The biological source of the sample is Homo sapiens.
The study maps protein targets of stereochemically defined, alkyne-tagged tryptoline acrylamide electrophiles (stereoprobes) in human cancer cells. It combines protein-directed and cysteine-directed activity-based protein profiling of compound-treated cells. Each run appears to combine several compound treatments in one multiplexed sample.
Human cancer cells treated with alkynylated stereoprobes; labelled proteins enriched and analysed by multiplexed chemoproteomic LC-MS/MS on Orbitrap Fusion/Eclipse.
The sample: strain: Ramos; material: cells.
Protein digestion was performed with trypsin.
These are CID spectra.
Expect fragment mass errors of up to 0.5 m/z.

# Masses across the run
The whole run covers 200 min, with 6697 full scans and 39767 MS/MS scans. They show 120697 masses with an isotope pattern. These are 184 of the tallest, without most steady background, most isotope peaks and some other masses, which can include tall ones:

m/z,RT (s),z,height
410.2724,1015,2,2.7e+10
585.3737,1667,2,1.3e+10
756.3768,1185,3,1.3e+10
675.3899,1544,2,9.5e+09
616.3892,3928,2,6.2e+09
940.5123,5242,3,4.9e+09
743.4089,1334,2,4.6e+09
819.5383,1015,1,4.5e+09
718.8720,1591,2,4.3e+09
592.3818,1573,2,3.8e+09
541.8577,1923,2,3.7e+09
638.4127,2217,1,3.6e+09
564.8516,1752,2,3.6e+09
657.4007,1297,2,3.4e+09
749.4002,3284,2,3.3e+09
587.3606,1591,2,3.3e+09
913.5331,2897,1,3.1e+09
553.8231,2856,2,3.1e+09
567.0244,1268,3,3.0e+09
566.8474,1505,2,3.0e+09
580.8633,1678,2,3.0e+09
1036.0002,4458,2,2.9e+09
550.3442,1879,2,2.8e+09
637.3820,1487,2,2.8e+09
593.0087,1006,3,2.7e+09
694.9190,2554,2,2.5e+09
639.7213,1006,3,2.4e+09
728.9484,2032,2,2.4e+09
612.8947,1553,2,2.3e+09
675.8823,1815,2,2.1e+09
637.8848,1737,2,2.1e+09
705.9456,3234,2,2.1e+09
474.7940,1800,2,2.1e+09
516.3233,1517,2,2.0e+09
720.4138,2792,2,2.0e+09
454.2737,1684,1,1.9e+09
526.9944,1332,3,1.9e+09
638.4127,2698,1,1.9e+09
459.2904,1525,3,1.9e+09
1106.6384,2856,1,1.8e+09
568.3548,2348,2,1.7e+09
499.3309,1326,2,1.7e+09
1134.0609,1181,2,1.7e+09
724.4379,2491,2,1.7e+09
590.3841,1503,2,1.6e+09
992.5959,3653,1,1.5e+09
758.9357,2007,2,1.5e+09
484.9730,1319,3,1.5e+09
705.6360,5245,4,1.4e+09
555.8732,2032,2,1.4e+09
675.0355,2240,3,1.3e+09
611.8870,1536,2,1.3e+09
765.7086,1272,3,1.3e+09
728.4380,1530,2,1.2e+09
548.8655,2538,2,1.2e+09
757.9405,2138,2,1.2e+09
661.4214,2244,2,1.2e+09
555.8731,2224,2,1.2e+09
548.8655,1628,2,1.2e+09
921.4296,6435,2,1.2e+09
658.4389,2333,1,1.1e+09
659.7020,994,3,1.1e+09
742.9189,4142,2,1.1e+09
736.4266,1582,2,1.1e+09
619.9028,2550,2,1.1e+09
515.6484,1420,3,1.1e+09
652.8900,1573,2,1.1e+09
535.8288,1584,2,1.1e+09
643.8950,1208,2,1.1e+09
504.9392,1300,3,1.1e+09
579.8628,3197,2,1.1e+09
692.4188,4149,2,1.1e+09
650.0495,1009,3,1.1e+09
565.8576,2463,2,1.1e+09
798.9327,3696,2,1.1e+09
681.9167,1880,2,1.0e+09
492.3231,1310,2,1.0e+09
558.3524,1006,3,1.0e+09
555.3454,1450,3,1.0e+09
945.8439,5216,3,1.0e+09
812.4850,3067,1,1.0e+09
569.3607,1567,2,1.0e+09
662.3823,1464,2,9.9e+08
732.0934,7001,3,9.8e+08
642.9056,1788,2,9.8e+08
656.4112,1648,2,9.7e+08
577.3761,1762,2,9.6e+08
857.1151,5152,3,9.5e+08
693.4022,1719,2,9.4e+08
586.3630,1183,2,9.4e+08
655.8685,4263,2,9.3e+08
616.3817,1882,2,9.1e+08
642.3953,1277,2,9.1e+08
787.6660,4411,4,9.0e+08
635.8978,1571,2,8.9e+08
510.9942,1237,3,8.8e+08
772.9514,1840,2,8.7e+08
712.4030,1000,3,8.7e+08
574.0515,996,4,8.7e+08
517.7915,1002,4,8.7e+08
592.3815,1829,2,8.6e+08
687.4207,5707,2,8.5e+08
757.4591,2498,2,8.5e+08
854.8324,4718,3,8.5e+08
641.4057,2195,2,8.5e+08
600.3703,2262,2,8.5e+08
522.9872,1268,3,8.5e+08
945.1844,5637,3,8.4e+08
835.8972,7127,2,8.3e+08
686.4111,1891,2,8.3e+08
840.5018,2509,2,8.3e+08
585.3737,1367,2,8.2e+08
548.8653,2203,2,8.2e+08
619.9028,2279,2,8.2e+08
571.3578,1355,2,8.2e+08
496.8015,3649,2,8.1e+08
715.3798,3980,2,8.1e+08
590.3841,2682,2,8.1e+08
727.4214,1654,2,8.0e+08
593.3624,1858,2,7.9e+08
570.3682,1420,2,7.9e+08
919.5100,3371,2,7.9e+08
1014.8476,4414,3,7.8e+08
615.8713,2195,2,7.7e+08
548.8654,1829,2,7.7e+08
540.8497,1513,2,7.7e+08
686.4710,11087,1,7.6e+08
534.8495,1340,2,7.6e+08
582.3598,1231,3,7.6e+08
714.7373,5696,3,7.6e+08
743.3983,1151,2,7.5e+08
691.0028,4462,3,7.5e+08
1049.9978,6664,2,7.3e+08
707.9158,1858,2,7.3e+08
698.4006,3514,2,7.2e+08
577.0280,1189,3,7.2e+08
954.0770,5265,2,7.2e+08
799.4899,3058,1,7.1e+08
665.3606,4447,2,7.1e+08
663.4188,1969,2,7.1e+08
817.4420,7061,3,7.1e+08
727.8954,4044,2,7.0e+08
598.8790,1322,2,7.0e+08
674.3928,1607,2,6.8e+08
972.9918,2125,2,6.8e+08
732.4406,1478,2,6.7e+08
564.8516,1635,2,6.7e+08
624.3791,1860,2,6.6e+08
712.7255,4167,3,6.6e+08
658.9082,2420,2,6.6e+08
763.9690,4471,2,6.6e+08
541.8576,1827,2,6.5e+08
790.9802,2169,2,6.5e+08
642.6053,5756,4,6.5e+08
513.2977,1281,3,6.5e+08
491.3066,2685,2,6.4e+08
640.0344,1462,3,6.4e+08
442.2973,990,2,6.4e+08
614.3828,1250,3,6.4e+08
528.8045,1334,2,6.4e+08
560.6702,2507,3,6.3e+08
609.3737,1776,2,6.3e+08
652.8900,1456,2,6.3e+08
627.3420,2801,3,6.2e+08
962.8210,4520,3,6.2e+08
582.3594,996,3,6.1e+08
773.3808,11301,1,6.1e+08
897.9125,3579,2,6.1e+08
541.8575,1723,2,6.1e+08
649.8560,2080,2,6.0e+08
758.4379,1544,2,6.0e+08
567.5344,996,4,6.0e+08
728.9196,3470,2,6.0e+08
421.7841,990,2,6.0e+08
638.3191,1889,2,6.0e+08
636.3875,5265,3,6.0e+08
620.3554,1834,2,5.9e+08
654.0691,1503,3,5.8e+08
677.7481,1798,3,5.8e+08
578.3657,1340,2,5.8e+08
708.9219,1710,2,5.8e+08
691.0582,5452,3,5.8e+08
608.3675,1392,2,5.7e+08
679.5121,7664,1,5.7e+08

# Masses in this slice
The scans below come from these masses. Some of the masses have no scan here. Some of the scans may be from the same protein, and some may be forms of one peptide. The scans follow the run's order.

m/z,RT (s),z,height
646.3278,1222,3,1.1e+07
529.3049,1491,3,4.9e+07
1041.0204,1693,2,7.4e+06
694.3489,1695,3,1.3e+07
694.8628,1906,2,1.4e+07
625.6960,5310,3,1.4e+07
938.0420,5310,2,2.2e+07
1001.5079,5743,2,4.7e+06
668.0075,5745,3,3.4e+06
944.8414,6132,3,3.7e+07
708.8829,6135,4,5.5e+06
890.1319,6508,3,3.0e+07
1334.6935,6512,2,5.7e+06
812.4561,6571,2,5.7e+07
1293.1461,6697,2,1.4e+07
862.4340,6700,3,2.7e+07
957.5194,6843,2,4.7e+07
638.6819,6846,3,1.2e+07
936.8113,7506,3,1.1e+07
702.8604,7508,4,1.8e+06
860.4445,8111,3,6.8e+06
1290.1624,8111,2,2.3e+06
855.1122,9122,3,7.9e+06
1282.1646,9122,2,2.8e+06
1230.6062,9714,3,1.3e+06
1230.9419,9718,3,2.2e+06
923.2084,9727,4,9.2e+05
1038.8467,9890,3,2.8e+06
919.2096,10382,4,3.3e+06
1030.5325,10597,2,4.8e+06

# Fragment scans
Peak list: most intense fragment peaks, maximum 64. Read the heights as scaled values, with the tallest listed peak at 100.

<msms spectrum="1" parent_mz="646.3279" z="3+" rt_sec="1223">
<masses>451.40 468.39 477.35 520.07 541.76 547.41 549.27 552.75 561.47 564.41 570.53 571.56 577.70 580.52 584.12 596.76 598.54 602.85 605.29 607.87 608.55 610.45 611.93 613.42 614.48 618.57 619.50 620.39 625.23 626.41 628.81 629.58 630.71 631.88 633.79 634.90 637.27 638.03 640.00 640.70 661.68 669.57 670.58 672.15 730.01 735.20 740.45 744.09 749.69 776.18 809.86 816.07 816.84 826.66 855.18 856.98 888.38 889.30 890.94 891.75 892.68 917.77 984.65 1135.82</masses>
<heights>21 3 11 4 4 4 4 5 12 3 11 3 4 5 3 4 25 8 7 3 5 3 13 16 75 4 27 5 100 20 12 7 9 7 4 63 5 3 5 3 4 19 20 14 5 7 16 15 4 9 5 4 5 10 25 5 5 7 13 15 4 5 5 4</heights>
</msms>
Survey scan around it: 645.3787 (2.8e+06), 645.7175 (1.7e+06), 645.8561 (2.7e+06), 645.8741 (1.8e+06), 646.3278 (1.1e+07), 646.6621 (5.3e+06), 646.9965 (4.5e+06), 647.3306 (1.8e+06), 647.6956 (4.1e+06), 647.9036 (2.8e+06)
Identified fragments: y1 at 451.40, y3 at 669.57, y5^2 at 477.35, y8^2 at 672.15, y9^2 at 740.45, y10^2 at 776.18, y11^2 at 826.66, y12^2 at 855.18, y12^3 at 570.53, b9 at 984.65, b10^2 at 561.47, b11^2 at 634.90, b12^2 at 670.58, b13^2 at 744.09, y2 or y7^2 at 598.54
Top candidate: NNGTAHFLEHM(ox)AFK(tmtpro)
Conf.: fairly high
From: Mitochondrial-processing peptidase subunit beta (PMPCB, O75439)

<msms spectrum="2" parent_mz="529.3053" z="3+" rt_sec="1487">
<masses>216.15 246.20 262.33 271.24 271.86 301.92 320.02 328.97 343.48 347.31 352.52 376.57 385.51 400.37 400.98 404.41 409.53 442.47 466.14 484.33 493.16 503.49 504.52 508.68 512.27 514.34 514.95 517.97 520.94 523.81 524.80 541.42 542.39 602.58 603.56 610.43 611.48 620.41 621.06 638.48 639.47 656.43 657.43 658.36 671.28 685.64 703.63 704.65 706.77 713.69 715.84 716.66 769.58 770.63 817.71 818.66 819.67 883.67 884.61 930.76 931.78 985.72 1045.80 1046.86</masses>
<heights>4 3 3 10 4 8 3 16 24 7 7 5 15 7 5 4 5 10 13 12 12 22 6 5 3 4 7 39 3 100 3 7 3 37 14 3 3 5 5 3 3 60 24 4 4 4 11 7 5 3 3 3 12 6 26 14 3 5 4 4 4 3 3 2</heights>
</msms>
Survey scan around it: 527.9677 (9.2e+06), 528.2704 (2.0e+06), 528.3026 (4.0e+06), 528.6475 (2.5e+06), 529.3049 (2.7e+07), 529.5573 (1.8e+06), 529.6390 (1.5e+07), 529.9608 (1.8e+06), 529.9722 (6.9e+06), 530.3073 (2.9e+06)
Identified fragments: y2 at 246.20, y3 at 347.31, y4 at 484.33, y5 at 541.42, y5^2 at 271.24, y6 at 656.43, y6^2 at 328.97, y7 at 769.58, y7^2 at 385.51, y8 at 883.67, y8^2 at 442.47, y9^2 at 493.16, b1 at 404.41, b2 at 503.49, b3 at 602.58, b4 at 703.63, b5 at 817.71, b6 at 930.76, b6^2 at 466.14, b7 at 1045.80, b4-H2O at 685.64, b2 13C at 504.52, b3 13C at 603.56, y6 13C at 657.43, y7 13C at 770.63, b5 13C at 818.66, b7 13C at 1046.86
Top candidate: (tmtpro)-VVVTNLN(deam)GHTAR
Conf.: high
From: Elongator complex protein 2 (ELP2, Q6IA86)

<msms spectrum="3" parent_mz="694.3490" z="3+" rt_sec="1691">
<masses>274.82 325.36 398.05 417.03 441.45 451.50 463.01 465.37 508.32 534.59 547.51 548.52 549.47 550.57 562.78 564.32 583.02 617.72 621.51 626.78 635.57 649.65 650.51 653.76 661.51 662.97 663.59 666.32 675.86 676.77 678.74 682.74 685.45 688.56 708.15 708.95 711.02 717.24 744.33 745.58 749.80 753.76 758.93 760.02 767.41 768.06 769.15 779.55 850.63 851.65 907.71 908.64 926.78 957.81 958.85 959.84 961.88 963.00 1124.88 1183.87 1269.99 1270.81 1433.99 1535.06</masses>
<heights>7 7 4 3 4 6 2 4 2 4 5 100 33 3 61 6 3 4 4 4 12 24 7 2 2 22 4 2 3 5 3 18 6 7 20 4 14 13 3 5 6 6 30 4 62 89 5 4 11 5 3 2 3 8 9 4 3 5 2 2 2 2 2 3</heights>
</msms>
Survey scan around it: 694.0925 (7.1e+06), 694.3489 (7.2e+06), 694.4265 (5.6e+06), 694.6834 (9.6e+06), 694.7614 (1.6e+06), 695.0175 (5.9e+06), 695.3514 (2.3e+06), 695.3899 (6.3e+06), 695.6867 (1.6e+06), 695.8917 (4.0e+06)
Identified fragments: y1 at 451.50, y2 at 548.52, y2^2 at 274.82, y3 at 649.65, y3^2 at 325.36, b1 at 465.37, b2 at 564.32, b3 at 621.51, b5 at 779.55, b6 at 850.63, b7 at 907.71, b8^2 at 534.59, b10^2 at 635.57, b11^2 at 717.24, b12^2 at 767.41, b9-H2O^2 at 583.02, b11-H2O^2 at 708.15, y2 13C at 549.47, b6 13C at 851.65
Top candidate: (tmtpro)-C(cam)VGGTAGC(cam)DSYTPK(tmtpro)
Conf.: high
From: Store-operated calcium entry-associated regulatory factor (SARAF, Q96BY9)

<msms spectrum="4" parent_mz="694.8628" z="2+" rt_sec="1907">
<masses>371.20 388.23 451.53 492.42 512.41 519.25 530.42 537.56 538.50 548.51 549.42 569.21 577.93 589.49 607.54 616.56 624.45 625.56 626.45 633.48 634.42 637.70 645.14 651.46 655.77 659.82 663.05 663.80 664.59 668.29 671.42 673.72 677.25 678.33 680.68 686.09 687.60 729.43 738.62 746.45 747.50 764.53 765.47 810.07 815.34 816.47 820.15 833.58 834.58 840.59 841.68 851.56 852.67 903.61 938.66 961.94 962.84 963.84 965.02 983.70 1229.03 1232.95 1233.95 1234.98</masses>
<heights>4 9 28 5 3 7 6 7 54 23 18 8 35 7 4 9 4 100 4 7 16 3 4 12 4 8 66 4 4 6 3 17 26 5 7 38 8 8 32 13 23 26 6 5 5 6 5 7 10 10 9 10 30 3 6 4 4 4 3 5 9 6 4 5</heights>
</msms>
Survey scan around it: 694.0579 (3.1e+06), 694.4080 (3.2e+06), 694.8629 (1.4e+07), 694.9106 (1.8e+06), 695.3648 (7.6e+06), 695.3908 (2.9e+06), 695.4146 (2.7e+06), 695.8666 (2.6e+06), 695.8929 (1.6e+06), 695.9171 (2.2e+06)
Identified fragments: y1 at 451.53, y2 at 538.50, y3 at 625.56, y4 at 738.62, y5 at 852.67, y6 at 983.70, y6^2 at 492.42, y9^2 at 577.93, b7 at 651.46, b8 at 764.53, b9 at 851.56, b10 at 938.66, y3-H2O at 607.54, y9-H2O^2 at 569.21, b5-H2O at 388.23, b7-H2O at 633.48, b7-NH3 at 634.42, b8-H2O at 746.45, b8-NH3 at 747.50, b9-H2O at 833.58, b9-NH3 or y5-H2O at 834.58, parent-H2O^2 at 686.09, y3 13C at 626.45, b8 13C at 765.47
Top candidate: SFGGGMNLSSK(tmtpro)
Conf.: high
From: Mitochondrial-processing peptidase subunit beta (PMPCB, O75439)

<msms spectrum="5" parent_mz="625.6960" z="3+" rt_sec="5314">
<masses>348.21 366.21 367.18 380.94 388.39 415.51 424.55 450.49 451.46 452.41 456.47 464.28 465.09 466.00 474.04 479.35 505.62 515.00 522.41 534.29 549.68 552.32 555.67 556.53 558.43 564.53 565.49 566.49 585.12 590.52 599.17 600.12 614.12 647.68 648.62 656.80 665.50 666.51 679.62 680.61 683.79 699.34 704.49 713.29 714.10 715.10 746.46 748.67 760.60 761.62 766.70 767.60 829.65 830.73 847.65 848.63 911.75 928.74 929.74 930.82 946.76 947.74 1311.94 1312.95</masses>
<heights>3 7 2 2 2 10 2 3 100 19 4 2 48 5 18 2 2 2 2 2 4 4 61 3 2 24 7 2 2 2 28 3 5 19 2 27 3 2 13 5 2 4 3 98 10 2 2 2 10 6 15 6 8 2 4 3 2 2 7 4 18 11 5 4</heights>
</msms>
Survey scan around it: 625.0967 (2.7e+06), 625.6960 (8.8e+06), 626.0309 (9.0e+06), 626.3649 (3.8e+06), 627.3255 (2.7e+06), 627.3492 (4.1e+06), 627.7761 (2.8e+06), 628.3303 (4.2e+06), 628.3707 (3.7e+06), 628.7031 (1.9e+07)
Identified fragments: y1 at 451.46, y2 at 564.53, y3 at 679.62, y4 at 766.70, y5 at 929.74, b5 at 760.60, b6 at 847.65, b6^2 at 424.55, b7 at 946.76, b7^2 at 474.04, b8^2 at 555.67, b9^2 at 599.17, b10 at 1311.94, b10^2 at 656.80, b11^2 at 713.29, y4-H2O at 748.67, y5-H2O at 911.75, b6-H2O at 829.65, b7-H2O at 928.74, b7-H2O^2 at 465.09, b6-H2O^2 or b2-H2O at 415.51, b10-H2O^2 or b4 at 647.68, y1 13C at 452.41, y2 13C at 565.49, y3 13C at 680.61, b5 13C at 761.62, y4 13C at 767.60, b6-H2O 13C at 830.73, b6 13C at 848.63, y5 13C at 930.82, b7 13C at 947.74, b10 13C at 1312.95
Top candidate: (tmtpro)-AGDVISVYSDIK(tmtpro)
Conf.: high
From: tRNA (cytosine(72)-C(5))-methyltransferase NSUN6 (NSUN6, Q8TEA1)

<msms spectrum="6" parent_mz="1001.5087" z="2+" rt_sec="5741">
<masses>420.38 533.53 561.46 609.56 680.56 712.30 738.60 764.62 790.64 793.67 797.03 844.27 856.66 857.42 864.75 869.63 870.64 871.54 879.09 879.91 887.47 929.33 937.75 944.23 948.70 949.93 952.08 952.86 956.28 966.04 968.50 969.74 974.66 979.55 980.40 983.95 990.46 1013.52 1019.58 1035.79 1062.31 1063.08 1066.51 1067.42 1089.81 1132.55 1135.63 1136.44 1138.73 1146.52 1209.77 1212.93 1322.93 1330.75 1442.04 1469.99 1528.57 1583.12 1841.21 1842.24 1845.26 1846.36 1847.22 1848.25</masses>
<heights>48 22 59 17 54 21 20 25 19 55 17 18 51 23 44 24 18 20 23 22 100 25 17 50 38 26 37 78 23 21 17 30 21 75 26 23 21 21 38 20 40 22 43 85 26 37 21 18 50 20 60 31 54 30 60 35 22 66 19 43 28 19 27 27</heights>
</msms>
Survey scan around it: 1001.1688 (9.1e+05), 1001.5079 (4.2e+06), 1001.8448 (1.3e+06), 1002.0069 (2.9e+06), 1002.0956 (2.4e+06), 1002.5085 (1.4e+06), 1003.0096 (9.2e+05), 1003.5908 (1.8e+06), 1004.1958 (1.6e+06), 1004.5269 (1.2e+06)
Identified fragments: y4 at 561.46, y9 at 1138.73, y10 at 1209.77, y11 at 1322.93, y12 at 1469.99, y13 at 1583.12, b1 at 420.38, b2 at 533.53, b3 at 680.56, b4 at 793.67, b5 at 864.75, b10 at 1442.04
Top candidate: (tmtpro)-DLFLASC(cam)SQDC(cam)LIR
Conf.: fairly high
From: Elongator complex protein 2 (ELP2, Q6IA86)

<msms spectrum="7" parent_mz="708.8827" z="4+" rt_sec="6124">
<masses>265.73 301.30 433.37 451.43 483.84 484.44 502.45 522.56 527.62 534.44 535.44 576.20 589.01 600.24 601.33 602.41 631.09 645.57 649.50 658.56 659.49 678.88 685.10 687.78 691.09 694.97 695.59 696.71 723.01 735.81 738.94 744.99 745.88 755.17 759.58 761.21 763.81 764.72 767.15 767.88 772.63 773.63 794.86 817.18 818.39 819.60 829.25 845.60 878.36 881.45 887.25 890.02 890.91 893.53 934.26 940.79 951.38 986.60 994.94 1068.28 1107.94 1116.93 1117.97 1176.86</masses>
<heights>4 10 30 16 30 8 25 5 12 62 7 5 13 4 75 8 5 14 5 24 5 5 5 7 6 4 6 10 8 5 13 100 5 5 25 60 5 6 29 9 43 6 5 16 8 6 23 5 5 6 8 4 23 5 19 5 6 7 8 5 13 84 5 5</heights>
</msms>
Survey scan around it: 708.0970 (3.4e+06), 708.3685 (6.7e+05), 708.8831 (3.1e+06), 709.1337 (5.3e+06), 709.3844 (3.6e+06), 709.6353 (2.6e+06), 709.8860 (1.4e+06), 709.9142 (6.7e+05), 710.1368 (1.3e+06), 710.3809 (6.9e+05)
Identified fragments: y4 at 534.44, y5^2 at 483.84, y6^2 at 527.62, y8^2 at 658.56, y10^2 at 772.63, y11^2 at 829.25, y12^2 at 893.53, y15^2 at 1068.28, y16^2 at 1116.93, y16^3 at 744.99, b1 at 433.37, b3 at 601.33, b3^2 at 301.30, b5 at 845.60, b8^2 at 589.01, b9^2 at 645.57, b11^2 at 759.58, b12^2 at 817.18, b13^2 at 890.91, b14^2 at 934.26, a2 at 502.45, y4 13C at 535.44, b3 13C at 602.41
Top candidate: (tmtpro)-QPAPFSDEIEVDFSK(tmtpro)PYVR
Conf.: high
From: Choline-phosphate cytidylyltransferase A (PCYT1A, P49585)

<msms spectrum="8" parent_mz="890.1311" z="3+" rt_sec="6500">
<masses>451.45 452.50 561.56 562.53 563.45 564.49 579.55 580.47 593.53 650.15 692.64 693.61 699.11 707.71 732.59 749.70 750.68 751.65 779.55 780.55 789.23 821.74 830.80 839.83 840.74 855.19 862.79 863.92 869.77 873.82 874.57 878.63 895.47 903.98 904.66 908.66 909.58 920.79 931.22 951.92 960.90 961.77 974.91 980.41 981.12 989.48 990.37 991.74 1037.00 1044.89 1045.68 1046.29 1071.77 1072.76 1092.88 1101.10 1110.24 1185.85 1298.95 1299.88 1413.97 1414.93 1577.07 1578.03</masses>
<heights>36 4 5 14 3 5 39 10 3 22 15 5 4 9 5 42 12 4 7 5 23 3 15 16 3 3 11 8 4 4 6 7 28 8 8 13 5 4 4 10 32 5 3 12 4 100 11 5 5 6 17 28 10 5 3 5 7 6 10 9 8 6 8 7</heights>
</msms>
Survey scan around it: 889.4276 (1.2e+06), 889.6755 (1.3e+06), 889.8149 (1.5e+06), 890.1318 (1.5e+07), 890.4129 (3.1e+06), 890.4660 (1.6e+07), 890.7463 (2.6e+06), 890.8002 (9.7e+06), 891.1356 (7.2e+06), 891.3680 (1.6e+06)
Identified fragments: y1 at 451.45, y2 at 579.55, y3 at 692.64, y4 at 749.70, y5 at 862.79, y6 at 991.74, y7 at 1092.88, b5 at 779.55, b6 at 908.66, b7 at 1071.77, b8 at 1185.85, b9 at 1298.95, b9^2 at 650.15, b10 at 1413.97, b10^2 at 707.71, b11^2 at 789.23, b12^2 at 839.83, b14^2 at 960.90, b16^2 at 1045.68, y2-H2O at 561.56, y2-NH3 at 562.53, y4-NH3 at 732.59, b12-H2O^2 at 830.80, b14-H2O^2 at 951.92, b15-H2O^2 at 980.41, y1 13C at 452.50, y2-NH3 13C at 563.45, y2 13C at 580.47, y3 13C at 693.61, y4 13C at 750.68, b6 13C at 909.58, b7 13C at 1072.76, b9 13C at 1299.88, b10 13C at 1414.93
Top candidate: (tmtpro)-GSC(cam)GLEYNLDYTELGLQK(tmtpro)
Conf.: high
From: Store-operated calcium entry-associated regulatory factor (SARAF, Q96BY9)

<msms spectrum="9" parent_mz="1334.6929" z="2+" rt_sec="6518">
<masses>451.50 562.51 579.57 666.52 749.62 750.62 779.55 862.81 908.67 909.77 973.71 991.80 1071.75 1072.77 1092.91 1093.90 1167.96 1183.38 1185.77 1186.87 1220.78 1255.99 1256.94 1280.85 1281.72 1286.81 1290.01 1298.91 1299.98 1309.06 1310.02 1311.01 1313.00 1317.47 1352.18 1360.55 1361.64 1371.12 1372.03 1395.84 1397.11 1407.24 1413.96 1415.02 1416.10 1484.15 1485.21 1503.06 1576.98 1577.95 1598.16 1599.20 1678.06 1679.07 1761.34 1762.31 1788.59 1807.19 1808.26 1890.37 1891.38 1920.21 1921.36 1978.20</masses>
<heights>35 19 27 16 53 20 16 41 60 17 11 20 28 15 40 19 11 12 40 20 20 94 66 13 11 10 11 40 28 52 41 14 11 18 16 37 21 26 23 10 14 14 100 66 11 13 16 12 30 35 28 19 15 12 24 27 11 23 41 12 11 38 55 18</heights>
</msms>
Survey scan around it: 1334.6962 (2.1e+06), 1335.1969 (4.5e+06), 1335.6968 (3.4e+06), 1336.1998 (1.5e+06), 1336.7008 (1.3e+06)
The same neutral mass as scan 8, at another charge and at about the same time. Shared peaks include scan 8's b9, b10, y1, y2, y4, y5, y6 and y7.
Identified fragments: y1 at 451.50, y2 at 579.57, y4 at 749.62, y5 at 862.81, y6 at 991.80, y7 at 1092.91, y8 at 1255.99, y9 at 1371.12, y10 at 1484.15, y11 at 1598.16, b4 at 666.52, b5 at 779.55, b6 at 908.67, b7 at 1071.75, b8 at 1185.77, b9 at 1298.91, b10 at 1413.96, b11 at 1576.98, b12 at 1678.06, b13 at 1807.19, b14 at 1920.21, y2-NH3 at 562.51, b9-H2O at 1280.85, b10-H2O at 1395.84, y4 13C at 750.62, b6 13C at 909.77, b7 13C at 1072.77, y7 13C at 1093.90, b8 13C at 1186.87, y8 13C at 1256.94, b9-H2O 13C at 1281.72, b9 13C at 1299.98, y9 13C at 1372.03, b10 13C at 1415.02, b11 13C at 1577.95, y11 13C at 1599.20, b12 13C at 1679.07, b14 13C at 1921.36
Top candidate: (tmtpro)-GSC(cam)GLEYNLDYTELGLQK(tmtpro)
Conf.: high
From: Store-operated calcium entry-associated regulatory factor (SARAF, Q96BY9)

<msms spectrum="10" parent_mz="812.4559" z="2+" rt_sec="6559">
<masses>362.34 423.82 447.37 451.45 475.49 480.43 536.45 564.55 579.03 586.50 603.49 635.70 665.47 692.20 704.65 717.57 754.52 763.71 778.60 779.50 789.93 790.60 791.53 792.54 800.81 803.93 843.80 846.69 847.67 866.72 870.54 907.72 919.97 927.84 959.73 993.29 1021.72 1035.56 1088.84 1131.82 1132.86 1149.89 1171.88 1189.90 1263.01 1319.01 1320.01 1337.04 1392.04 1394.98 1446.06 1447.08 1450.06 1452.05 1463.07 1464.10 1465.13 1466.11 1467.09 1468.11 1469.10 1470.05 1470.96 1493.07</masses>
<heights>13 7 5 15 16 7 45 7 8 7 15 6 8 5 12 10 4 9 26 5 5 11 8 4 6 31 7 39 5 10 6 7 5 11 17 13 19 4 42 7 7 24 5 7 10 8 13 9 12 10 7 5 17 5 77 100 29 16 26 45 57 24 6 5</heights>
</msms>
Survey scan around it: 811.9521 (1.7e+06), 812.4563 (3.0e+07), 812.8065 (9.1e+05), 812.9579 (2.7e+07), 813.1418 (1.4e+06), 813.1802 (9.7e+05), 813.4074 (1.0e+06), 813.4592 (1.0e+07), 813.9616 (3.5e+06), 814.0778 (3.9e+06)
Identified fragments: y4 at 536.45, y5 at 665.47, y6 at 778.60, y7 at 907.72, y8 at 1021.72, y9 at 1149.89, y10 at 1263.01, b1 at 362.34, b2 at 475.49, b3 at 603.49, b4 at 717.57, b5 at 846.69, b6 at 959.73, b7 at 1088.84, b8 at 1189.90, b9 at 1337.04, b10 at 1450.06, y9-H2O at 1131.82, y9-NH3 at 1132.86, b3-NH3 at 586.50, b8-H2O at 1171.88, b9-H2O at 1319.01, a2 at 447.37, parent-H2O^2 at 803.93, y6 13C at 779.50, b5 13C at 847.67
Top candidate: (tmtpro)-GIQNEIETFLR
Conf.: high
From: Purine nucleoside phosphorylase LACC1 (LACC1, Q8IV20)

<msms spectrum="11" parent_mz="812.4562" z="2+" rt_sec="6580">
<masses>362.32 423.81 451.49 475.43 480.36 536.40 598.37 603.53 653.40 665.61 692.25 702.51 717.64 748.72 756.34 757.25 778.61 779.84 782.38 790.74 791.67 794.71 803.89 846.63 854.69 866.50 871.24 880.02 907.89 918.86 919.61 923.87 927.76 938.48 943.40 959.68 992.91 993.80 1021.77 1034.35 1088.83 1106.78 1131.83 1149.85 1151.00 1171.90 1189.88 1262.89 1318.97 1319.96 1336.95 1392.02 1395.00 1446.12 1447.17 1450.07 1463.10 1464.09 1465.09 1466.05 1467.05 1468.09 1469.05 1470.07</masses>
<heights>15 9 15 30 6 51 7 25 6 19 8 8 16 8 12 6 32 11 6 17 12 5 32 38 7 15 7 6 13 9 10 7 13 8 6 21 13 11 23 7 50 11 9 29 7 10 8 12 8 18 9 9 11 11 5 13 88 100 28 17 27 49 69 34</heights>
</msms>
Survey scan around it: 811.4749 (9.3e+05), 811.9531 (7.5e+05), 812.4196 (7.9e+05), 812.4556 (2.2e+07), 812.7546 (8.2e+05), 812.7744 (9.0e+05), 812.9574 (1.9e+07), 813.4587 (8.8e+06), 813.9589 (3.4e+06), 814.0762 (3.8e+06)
The same precursor as scan 10 and at about the same time. Shared peaks include that scan's b9, b10, y4, y5, y6, y8, y9 and y10.
Identified fragments: y4 at 536.40, y5 at 665.61, y6 at 778.61, y8 at 1021.77, y9 at 1149.85, y10 at 1262.89, b1 at 362.32, b2 at 475.43, b3 at 603.53, b4 at 717.64, b5 at 846.63, b6 at 959.68, b7 at 1088.83, b8 at 1189.88, b9 at 1336.95, b10 at 1450.07, y9-H2O at 1131.83, b8-H2O at 1171.90, b9-H2O at 1318.97, b9-NH3 at 1319.96, parent-H2O^2 at 803.89, y9 13C at 1151.00
Top candidate: (tmtpro)-GIQNEIETFLR
Conf.: high
From: Purine nucleoside phosphorylase LACC1 (LACC1, Q8IV20)

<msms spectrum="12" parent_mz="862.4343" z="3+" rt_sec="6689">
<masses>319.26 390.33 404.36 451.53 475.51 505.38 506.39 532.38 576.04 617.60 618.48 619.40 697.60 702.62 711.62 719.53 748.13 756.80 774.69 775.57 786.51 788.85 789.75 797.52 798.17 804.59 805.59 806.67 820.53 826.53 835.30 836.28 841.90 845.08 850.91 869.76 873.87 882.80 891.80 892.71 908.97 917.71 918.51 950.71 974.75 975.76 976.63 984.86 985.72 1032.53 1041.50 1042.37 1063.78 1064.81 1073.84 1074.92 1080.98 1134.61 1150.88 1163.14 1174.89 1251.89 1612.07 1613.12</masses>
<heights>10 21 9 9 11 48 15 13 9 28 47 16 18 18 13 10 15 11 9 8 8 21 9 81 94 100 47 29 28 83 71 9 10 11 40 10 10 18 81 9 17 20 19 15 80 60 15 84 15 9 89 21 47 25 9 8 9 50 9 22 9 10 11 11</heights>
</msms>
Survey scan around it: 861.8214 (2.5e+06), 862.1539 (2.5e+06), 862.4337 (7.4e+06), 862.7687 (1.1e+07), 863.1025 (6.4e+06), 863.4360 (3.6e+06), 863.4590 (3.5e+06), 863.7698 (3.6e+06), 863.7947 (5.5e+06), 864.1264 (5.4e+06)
Identified fragments: y3 at 319.26, y4 at 390.33, y5 at 505.38, y6 at 618.48, y7 at 804.59, y8 at 917.71, y9 at 974.75, y10 at 1073.84, y11 at 1174.89, b2 at 475.51, b7 at 950.71, b8 at 1063.78, b9 at 1150.88, b10 at 1251.89, b13 at 1612.07, b14^2 at 835.30, b15^2 at 891.80, b16^2 at 984.86, b17^2 at 1041.50, y7-H2O at 786.51, b11-H2O^2 at 697.60, b12-H2O^2 at 748.13, b13-H2O^2 at 797.52, b15-H2O^2 at 882.80, y5 13C at 506.39, y6 13C at 619.40, y7 13C at 805.59, y9 13C at 975.76, b8 13C at 1064.81, b13 13C at 1613.12
Top candidate: (tmtpro)-VASEDSGLSTC(cam)TVGLWIDAGSR
Conf.: high
From: Mitochondrial-processing peptidase subunit beta (PMPCB, O75439)

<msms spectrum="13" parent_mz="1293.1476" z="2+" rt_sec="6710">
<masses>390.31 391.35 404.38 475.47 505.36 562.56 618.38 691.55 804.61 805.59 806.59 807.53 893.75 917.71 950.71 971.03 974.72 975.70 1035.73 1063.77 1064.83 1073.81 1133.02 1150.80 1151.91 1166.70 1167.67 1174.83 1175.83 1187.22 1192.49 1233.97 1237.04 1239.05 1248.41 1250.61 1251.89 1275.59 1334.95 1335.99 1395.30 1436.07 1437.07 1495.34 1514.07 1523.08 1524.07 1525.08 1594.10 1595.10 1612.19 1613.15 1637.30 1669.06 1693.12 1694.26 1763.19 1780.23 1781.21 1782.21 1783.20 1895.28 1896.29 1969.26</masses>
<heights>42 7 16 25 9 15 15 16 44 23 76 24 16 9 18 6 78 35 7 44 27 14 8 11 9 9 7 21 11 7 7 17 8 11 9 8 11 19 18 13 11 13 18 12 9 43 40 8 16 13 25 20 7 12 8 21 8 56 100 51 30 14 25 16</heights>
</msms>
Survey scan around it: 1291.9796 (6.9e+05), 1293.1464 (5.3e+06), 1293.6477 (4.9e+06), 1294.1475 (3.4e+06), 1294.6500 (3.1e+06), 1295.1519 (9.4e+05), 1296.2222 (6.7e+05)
The same neutral mass as scan 12, in a different charge state and at about the same time. The peaks in common include that scan's y4, y5, y6, y7, y8, y9, y10 and y11.
Identified fragments: y4 at 390.31, y5 at 505.36, y6 at 618.38, y7 at 804.61, y8 at 917.71, y9 at 974.72, y10 at 1073.81, y11 at 1174.83, y12 at 1334.95, y13 at 1436.07, y14 at 1523.08, y16 at 1693.12, y17 at 1780.23, y18 at 1895.28, b1 at 404.38, b2 at 475.47, b3 at 562.56, b4 at 691.55, b5 at 806.59, b6 at 893.75, b7 at 950.71, b8 at 1063.77, b9 at 1150.80, b10 at 1251.89, b13 at 1612.19, b14 at 1669.06, b10-H2O at 1233.97, b13-H2O at 1594.10, a8 at 1035.73, y4 13C at 391.35, y7 13C at 805.59, b5 13C at 807.53, y9 13C at 975.70, b8 13C at 1064.83, b9 13C at 1151.91, y11 13C at 1175.83, y12 13C at 1335.99, y14 13C at 1524.07, b13-H2O 13C at 1595.10, b13 13C at 1613.15
Top candidate: (tmtpro)-VASEDSGLSTC(cam)TVGLWIDAGSR
Conf.: high
From: Mitochondrial-processing peptidase subunit beta (PMPCB, O75439)

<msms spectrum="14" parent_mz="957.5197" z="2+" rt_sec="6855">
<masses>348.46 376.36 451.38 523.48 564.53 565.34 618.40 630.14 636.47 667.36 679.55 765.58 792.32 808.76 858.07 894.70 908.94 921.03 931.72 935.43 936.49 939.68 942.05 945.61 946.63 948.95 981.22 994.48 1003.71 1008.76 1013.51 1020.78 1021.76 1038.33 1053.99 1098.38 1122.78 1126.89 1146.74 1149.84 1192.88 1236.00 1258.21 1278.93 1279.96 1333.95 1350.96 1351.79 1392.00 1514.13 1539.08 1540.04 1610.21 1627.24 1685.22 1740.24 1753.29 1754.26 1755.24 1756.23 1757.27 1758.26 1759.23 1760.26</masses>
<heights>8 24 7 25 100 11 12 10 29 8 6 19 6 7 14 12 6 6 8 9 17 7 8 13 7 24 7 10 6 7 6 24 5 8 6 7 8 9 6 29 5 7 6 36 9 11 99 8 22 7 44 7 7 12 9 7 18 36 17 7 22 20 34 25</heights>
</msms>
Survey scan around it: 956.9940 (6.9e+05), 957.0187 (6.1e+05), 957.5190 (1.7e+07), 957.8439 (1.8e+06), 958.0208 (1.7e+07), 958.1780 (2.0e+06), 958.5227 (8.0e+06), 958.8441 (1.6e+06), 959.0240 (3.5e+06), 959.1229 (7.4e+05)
Identified fragments: y4 at 564.53, y5 at 679.55, y8 at 1020.78, y9 at 1149.84, y10 at 1278.93, y11 at 1392.00, y12 at 1539.08, b1 at 376.36, b2 at 523.48, b3 at 636.47, b4 at 765.58, b5 at 894.70, b6 at 1008.76, b7 at 1122.78, b8 at 1236.00, b9 at 1350.96, b10 at 1514.13, b11 at 1627.24, b12 at 1740.24, y8-NH3 at 1003.71, b9-NH3 at 1333.95, b11-NH3 at 1610.21, a1 at 348.46, parent-H2O^2 at 948.95, y4 13C at 565.34, y8 13C at 1021.76, y10 13C at 1279.96, b9 13C at 1351.79, y12 13C at 1540.04
Top candidate: (tmtpro)-AFLEENNLDYIIR
Conf.: high
From: Serine/threonine-protein phosphatase 5 (PPP5C, P53041)

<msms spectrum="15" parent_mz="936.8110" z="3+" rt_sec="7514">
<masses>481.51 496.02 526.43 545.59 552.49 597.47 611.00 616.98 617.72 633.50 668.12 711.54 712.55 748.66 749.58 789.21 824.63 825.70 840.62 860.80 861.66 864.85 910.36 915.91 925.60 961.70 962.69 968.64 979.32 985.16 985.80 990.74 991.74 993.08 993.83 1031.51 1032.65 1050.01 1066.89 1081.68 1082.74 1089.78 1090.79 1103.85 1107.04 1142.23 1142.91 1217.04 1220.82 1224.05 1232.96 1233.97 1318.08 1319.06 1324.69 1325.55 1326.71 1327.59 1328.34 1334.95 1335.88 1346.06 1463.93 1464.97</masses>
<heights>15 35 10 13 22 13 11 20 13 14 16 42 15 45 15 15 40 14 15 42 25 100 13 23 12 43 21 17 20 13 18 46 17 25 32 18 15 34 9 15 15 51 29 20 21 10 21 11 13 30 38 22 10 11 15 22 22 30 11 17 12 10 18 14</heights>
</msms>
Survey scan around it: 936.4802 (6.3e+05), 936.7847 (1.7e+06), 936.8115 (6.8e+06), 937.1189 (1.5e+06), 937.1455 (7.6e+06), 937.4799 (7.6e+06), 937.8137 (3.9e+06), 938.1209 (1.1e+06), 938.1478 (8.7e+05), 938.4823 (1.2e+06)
Identified fragments: y4 at 526.43, y5 at 597.47, y6 at 711.54, y7 at 824.63, y8 at 961.70, y8^2 at 481.51, y10 at 1089.78, y10^2 at 545.59, y11 at 1220.82, y11^2 at 611.00, y12 at 1334.95, y12^2 at 668.12, y13 at 1463.93, y14^2 at 789.21, y16^2 at 910.36, b3 at 633.50, b4 at 748.66, b6 at 990.74, b6^2 at 496.02, b7 at 1103.85, b8 at 1232.96, b9 at 1346.06, b12^2 at 860.80, b16^2 at 1050.01, b17^2 at 1107.04, b18^2 at 1142.23, b19^2 at 1224.05, b21^2 at 1318.08, y6 13C at 712.55, b4 13C at 749.58, y7 13C at 825.70, y8 13C at 962.69, b6 13C at 991.74, y10 13C at 1090.79, b8 13C at 1233.97, y12 13C at 1335.88, y13 13C at 1464.97
Top candidate: (tmtpro)-SQLDLELEIENMGAHLNAYTSR
Conf.: high
From: Mitochondrial-processing peptidase subunit beta (PMPCB, O75439)

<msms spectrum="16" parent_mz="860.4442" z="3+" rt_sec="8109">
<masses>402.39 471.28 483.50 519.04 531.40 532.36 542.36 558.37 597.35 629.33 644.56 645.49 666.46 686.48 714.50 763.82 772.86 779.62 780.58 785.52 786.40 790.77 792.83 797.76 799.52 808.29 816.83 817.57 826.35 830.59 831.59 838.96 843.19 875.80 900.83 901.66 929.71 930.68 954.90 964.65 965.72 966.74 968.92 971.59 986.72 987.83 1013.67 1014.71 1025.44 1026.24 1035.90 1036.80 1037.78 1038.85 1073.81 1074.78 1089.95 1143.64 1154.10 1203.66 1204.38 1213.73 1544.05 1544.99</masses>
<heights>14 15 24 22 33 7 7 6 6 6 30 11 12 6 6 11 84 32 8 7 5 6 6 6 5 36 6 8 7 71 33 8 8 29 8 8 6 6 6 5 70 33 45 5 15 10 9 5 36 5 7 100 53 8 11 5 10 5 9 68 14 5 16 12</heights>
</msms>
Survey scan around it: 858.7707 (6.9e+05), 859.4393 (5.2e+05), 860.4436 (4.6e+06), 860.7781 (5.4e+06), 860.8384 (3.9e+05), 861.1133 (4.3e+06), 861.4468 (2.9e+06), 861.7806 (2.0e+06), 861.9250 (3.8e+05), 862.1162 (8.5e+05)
Identified fragments: y3 at 402.39, y4 at 531.40, y5 at 644.56, y6 at 830.59, y7 at 929.71, y8 at 986.72, y9 at 1073.81, y13 at 1544.05, y13^2 at 772.86, y14^2 at 808.29, b4 at 779.62, b5 at 965.72, b5^2 at 483.50, b6 at 1036.80, b6^2 at 519.04, b11^2 at 797.76, b13^2 at 875.80, b14^2 at 968.92, b15^2 at 1025.44, b16^2 at 1089.95, b3 or y11^2 at 666.46, y4 13C at 532.36, y5 13C at 645.49, b4 13C at 780.58, y6 13C at 831.59, b5 13C at 966.74, y8 13C at 987.83, b6 13C at 1037.78, y9 13C at 1074.78, y13 13C at 1544.99
Top candidate: (tmtpro)-TM(ox)ILWAPDEESGVWLEQVR
Conf.: high
From: Elongator complex protein 2 (ELP2, Q6IA86)

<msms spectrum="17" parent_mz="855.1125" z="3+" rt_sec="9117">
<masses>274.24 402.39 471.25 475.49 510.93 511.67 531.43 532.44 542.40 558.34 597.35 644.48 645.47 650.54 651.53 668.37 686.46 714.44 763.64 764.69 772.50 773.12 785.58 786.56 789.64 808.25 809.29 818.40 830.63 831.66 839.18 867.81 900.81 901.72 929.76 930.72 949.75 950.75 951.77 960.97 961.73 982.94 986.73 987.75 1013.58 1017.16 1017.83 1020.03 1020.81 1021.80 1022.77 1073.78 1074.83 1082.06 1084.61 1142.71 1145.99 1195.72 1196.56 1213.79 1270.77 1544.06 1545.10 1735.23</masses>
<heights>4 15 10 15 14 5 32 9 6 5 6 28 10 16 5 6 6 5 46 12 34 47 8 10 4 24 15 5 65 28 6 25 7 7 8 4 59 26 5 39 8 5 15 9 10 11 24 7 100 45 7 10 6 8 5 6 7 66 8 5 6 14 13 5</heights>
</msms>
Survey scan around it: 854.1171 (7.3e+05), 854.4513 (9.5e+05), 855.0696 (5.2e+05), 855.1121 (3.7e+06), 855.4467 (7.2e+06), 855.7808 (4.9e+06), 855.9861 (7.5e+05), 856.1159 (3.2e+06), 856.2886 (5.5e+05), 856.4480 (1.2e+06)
Relative to scan 16, this peptide measures about 16.00 Da lighter. The peaks in common include scan 16's y5, y6, y7, y8, y9, y13, y13^2 and y14^2. Shifted by that mass, divided by the ion's charge: scan 16's b4 to 763.64, b5 to 949.75, b5^2 to 475.49, b6 to 1020.81, b6^2 to 510.93.
Identified fragments: y2 at 274.24, y3 at 402.39, y4 at 531.43, y5 at 644.48, y6 at 830.63, y7 at 929.76, y8 at 986.73, y9 at 1073.78, y13 at 1544.06, y13^2 at 772.50, y14^2 at 808.25, b3 at 650.54, b4 at 763.64, b5 at 949.75, b5^2 at 475.49, b6 at 1020.81, b6^2 at 510.93, b11^2 at 789.64, b13^2 at 867.81, b14^2 at 960.97, b15^2 at 1017.16, b17^2 at 1145.99, y4 13C at 532.44, y5 13C at 645.47, b3 13C at 651.53, b4 13C at 764.69, y6 13C at 831.66, y7 13C at 930.72, b5 13C at 950.75, y8 13C at 987.75, b6 13C at 1021.80, y9 13C at 1074.83, y13 13C at 1545.10
Top candidate: (tmtpro)-TMILWAPDEESGVWLEQVR
Conf.: high
From: Elongator complex protein 2 (ELP2, Q6IA86)

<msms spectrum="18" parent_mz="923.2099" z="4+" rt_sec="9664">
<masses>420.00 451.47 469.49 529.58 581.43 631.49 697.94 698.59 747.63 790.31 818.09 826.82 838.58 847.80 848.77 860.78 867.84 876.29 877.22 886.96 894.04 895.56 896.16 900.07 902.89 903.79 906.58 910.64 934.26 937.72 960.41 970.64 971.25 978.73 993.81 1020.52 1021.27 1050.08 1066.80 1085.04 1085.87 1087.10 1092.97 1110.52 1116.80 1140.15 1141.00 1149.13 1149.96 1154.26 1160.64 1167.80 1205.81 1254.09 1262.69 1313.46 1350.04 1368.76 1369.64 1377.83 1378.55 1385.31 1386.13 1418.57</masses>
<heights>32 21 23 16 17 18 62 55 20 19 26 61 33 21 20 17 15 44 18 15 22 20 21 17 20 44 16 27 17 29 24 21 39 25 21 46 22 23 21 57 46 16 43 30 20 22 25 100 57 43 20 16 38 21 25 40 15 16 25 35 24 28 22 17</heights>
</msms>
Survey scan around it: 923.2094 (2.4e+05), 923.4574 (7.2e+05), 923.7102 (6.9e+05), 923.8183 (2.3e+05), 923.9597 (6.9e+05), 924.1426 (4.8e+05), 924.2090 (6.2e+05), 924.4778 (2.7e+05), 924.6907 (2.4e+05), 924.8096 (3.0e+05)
Identified fragments: y6 at 631.49, y14^2 at 790.31, y15^2 at 847.80, y17^2 at 970.64, y18^2 at 1020.52, y19^2 at 1085.04, b2 at 581.43, b4 or y15-H2O^2 at 838.58
Top candidate: (tmtpro)-EM(ox)QEVETNLQEVVFDYLHATAYQNTALGR
Conf.: high
From: Mitochondrial-processing peptidase subunit beta (PMPCB, O75439)

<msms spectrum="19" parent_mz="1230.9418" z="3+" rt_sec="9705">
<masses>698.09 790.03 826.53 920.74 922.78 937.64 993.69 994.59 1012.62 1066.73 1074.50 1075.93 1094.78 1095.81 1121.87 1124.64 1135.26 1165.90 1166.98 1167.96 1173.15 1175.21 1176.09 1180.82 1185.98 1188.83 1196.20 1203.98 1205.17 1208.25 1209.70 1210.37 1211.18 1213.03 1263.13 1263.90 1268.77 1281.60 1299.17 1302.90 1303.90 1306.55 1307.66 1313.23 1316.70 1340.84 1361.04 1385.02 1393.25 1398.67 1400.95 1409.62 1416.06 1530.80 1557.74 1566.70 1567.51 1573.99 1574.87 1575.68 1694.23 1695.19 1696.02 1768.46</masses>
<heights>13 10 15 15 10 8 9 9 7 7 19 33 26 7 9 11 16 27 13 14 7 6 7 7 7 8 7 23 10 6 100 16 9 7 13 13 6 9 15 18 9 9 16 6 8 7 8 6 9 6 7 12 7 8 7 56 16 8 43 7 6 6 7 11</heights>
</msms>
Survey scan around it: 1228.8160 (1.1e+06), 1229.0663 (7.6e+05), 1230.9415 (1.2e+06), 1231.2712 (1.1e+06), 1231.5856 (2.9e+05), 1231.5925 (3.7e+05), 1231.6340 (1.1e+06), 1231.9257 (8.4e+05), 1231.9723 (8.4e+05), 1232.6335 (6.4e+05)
Identified fragments: y8 at 922.78, y9 at 993.69, y10 at 1094.78, y11 at 1165.90, y12 at 1302.90, y13 at 1416.06, y14^2 at 790.03, y15 at 1694.23, b5 at 937.64, b6 at 1066.73, b7 at 1167.96, b21^2 at 1385.02, y19-H2O^2 at 1075.93, b5-NH3 at 920.74, b17-H2O^2 at 1185.98, y10 13C at 1095.81, y11 13C at 1166.98, y12 13C at 1303.90, y15 13C at 1695.19
Top candidate: (tmtpro)-EM(ox)QEVETNLQEVVFDYLHATAYQNTALGR as its M+1 isotope
Conf.: medium
Other candidates: (tmtpro)-EM(ox)QEVETN(deam)LQEVVFDYLHATAYQNTALGR (very low)
From: Mitochondrial-processing peptidase subunit beta (PMPCB, O75439)

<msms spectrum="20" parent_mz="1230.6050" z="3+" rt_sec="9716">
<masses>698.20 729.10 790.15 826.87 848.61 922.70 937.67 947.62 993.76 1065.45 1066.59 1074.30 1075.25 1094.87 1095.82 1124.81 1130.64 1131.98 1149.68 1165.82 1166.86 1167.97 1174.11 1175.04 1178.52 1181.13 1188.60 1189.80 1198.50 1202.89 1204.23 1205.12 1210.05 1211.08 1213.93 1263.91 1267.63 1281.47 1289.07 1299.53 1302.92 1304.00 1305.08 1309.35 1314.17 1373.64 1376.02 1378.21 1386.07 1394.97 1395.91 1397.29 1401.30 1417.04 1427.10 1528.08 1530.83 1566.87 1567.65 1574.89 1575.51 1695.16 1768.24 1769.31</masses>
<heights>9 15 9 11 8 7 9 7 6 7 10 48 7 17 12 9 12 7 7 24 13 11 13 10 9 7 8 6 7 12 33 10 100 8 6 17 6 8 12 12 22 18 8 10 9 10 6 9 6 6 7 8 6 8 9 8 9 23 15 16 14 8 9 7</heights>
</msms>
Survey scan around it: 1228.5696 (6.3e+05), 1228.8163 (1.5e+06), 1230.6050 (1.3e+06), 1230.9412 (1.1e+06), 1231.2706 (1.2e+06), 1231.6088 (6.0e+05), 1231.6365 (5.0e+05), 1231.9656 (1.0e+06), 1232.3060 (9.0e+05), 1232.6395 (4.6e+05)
Identified fragments: y8 at 922.70, y9 at 993.76, y10 at 1094.87, y11 at 1165.82, y12 at 1302.92, y14^2 at 790.15, y25^2 at 1427.10, b5 at 937.67, b6 at 1066.59, b9 at 1394.97, b9^2 at 698.20, b7-H2O at 1149.68, b21-H2O^2 at 1376.02, y10 13C at 1095.82, y11 13C at 1166.86, y12 13C at 1304.00
Top candidate: (tmtpro)-EM(ox)QEVETNLQEVVFDYLHATAYQNTALGR
Conf.: fairly high
From: Mitochondrial-processing peptidase subunit beta (PMPCB, O75439)

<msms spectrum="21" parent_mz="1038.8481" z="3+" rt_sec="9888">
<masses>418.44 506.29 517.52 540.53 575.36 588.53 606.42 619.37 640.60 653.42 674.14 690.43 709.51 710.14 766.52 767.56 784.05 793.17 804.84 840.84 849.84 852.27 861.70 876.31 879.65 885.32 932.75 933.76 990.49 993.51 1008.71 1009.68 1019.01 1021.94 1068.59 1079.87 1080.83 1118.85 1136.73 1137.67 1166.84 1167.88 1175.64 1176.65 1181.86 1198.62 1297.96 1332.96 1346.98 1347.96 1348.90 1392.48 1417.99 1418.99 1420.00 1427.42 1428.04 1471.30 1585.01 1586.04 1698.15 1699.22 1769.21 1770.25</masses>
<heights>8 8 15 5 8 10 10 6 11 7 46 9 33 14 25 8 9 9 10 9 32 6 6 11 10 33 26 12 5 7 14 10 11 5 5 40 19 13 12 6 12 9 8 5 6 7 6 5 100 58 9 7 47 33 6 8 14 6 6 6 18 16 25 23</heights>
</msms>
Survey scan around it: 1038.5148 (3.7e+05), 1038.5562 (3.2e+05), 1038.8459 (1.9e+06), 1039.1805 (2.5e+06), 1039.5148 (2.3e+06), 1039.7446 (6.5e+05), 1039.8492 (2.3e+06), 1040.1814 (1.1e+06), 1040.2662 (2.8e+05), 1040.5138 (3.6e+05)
Identified fragments: y5 at 606.42, y6 at 766.52, y7 at 879.65, y8 at 1008.71, y9 at 1136.73, y11 at 1346.98, y11^2 at 674.14, y12 at 1417.99, y12^2 at 709.51, y15^2 at 852.27, b1 at 418.44, b2 at 517.52, b5 at 804.84, b6 at 861.70, b7 at 932.75, b8 at 1079.87, b8^2 at 540.53, b9 at 1166.84, b10 at 1297.96, b13 at 1585.01, b13^2 at 793.17, b14 at 1698.15, b14^2 at 849.84, b15 at 1769.21, b15^2 at 885.32, b24^2 at 1427.42, b13-H2O^2 at 784.05, b14-H2O^2 at 840.84, b15-H2O^2 at 876.31, y5-H2O or b3 at 588.53, b19^2 or y20-H2O^2 at 1118.85, y6 13C at 767.56, y8 13C at 1009.68, b8 13C at 1080.83, y9 13C at 1137.67, b9 13C at 1167.88, y11 13C at 1347.96, y12 13C at 1418.99, b13 13C at 1586.04, b14 13C at 1699.22, b15 13C at 1770.25
Top candidate: (tmtpro)-LVATDGAFSMDGDIAPLQEIC(cam)C(cam)LASR
Conf.: high
From: 2-amino-3-ketobutyrate coenzyme A ligase, mitochondrial (GCAT, O75600)

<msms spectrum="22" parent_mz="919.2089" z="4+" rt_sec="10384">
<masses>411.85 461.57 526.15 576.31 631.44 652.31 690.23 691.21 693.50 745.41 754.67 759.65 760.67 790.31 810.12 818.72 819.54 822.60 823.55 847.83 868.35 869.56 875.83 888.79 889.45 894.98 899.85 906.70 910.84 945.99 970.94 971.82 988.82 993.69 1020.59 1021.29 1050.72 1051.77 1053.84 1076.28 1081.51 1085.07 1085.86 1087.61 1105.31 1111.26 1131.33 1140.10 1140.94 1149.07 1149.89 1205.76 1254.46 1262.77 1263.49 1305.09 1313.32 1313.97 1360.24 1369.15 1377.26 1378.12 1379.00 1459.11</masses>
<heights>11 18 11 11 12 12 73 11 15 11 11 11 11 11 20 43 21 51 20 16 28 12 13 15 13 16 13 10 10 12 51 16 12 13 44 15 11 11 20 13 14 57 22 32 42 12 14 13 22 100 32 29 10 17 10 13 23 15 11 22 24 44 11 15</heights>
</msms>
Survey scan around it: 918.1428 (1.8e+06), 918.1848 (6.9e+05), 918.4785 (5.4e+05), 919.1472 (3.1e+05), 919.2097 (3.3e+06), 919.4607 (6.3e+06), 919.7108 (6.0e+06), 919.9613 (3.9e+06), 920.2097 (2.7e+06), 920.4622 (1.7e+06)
Relative to scan 18, the neutral mass is about 16.00 Da lighter. Recurring here: that scan's y6, y14^2, y15^2 and y17^2.
Identified fragments: y6 at 631.44, y9 at 993.69, y14^2 at 790.31, y15^2 at 847.83, y17^2 at 970.94, y20^2 at 1149.07, b3 at 693.50, b4 at 822.60, b4 13C at 823.55
Top candidate: (tmtpro)-EMQEVETNLQEVVFDYLHATAYQNTALGR
Conf.: fairly high
From: Mitochondrial-processing peptidase subunit beta (PMPCB, O75439)

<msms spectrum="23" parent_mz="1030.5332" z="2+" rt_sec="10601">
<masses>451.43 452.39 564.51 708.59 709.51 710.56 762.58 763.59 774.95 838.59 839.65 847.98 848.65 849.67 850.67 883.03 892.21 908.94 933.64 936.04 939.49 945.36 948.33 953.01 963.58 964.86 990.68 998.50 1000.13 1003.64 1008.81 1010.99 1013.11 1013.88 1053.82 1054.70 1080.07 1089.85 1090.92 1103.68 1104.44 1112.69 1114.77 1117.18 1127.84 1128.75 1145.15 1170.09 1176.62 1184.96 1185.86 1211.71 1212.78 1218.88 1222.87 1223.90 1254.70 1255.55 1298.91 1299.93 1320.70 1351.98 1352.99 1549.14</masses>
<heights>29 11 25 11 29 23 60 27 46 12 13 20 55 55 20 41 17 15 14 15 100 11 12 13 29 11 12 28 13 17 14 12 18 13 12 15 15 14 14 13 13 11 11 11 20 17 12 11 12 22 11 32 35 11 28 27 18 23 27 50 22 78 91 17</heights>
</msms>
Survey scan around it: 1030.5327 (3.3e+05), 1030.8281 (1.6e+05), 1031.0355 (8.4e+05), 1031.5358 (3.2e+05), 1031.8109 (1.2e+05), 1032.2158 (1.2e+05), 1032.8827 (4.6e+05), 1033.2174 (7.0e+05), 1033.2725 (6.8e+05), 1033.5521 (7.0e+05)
Identified fragments: y6 at 709.51, y7 at 838.59, y9 at 1114.77, y10 at 1211.71, y11 at 1298.91, b4 at 762.58, b5 at 849.67, b8 at 1222.87, b9 at 1351.98, b4 13C at 763.59, b5 13C at 850.67
Top candidate: (tmtpro)-QDTISPEFEPVFSLF
Conf.: very low
From: Elongator complex protein 2 (ELP2, Q6IA86), if the peptide is right

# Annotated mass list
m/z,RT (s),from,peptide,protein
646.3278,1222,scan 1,NNGTAHFLEHM(ox)AFK(tmtpro),PMPCB
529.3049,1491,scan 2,(tmtpro)-VVVTNLN(deam)GHTAR,ELP2
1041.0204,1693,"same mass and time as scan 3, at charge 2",(tmtpro)-C(cam)VGGTAGC(cam)DSYTPK(tmtpro),SARAF
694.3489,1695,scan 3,(tmtpro)-C(cam)VGGTAGC(cam)DSYTPK(tmtpro),SARAF
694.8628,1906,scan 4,SFGGGMNLSSK(tmtpro),PMPCB
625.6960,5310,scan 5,(tmtpro)-AGDVISVYSDIK(tmtpro),NSUN6
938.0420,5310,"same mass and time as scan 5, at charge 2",(tmtpro)-AGDVISVYSDIK(tmtpro),NSUN6
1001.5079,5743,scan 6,(tmtpro)-DLFLASC(cam)SQDC(cam)LIR,ELP2
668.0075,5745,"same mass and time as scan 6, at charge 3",(tmtpro)-DLFLASC(cam)SQDC(cam)LIR,ELP2
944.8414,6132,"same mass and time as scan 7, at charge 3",(tmtpro)-QPAPFSDEIEVDFSK(tmtpro)PYVR,PCYT1A
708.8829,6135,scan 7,(tmtpro)-QPAPFSDEIEVDFSK(tmtpro)PYVR,PCYT1A
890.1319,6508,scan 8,(tmtpro)-GSC(cam)GLEYNLDYTELGLQK(tmtpro),SARAF
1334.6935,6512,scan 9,(tmtpro)-GSC(cam)GLEYNLDYTELGLQK(tmtpro),SARAF
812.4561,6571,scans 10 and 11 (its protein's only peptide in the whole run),(tmtpro)-GIQNEIETFLR,LACC1 (rests on one peptide)
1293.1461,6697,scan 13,(tmtpro)-VASEDSGLSTC(cam)TVGLWIDAGSR,PMPCB
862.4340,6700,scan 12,(tmtpro)-VASEDSGLSTC(cam)TVGLWIDAGSR,PMPCB
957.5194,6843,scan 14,(tmtpro)-AFLEENNLDYIIR,PPP5C
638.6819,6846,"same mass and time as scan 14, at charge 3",(tmtpro)-AFLEENNLDYIIR,PPP5C
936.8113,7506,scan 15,(tmtpro)-SQLDLELEIENMGAHLNAYTSR,PMPCB
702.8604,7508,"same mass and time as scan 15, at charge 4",(tmtpro)-SQLDLELEIENMGAHLNAYTSR,PMPCB
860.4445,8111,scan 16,(tmtpro)-TM(ox)ILWAPDEESGVWLEQVR,ELP2
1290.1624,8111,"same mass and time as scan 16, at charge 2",(tmtpro)-TM(ox)ILWAPDEESGVWLEQVR,ELP2
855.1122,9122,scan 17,(tmtpro)-TMILWAPDEESGVWLEQVR,ELP2
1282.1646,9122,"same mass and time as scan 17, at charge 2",(tmtpro)-TMILWAPDEESGVWLEQVR,ELP2
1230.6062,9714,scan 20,(tmtpro)-EM(ox)QEVETNLQEVVFDYLHATAYQNTALGR,PMPCB
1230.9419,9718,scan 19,(tmtpro)-EM(ox)QEVETNLQEVVFDYLHATAYQNTALGR as its M+1 isotope (modification uncertain),PMPCB
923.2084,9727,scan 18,(tmtpro)-EM(ox)QEVETNLQEVVFDYLHATAYQNTALGR,PMPCB
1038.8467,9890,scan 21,(tmtpro)-LVATDGAFSMDGDIAPLQEIC(cam)C(cam)LASR,GCAT
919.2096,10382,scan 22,(tmtpro)-EMQEVETNLQEVVFDYLHATAYQNTALGR,PMPCB
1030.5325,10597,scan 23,(tmtpro)-QDTISPEFEPVFSLF (only a guess),"ELP2, if the peptide is right"

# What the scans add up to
- Scans 1, 4, 12, 13, 15, 18, 19, 20 and 22: 5 peptides of Mitochondrial-processing peptidase subunit beta (PMPCB, O75439). These scans cover residues 69-90, 96-109, 115-136, 181-209 and 326-336 of its 489 residues.
- Scans 2, 6, 16 and 17: 3 peptides of Elongator complex protein 2 (ELP2, Q6IA86). These scans cover residues 49-60, 221-234 and 315-333 of its 826 residues. Scan 23 may belong here too.
- Scans 3, 8 and 9: 2 peptides of Store-operated calcium entry-associated regulatory factor (SARAF, Q96BY9). These scans cover residues 66-79 and 128-145 of its 339 residues.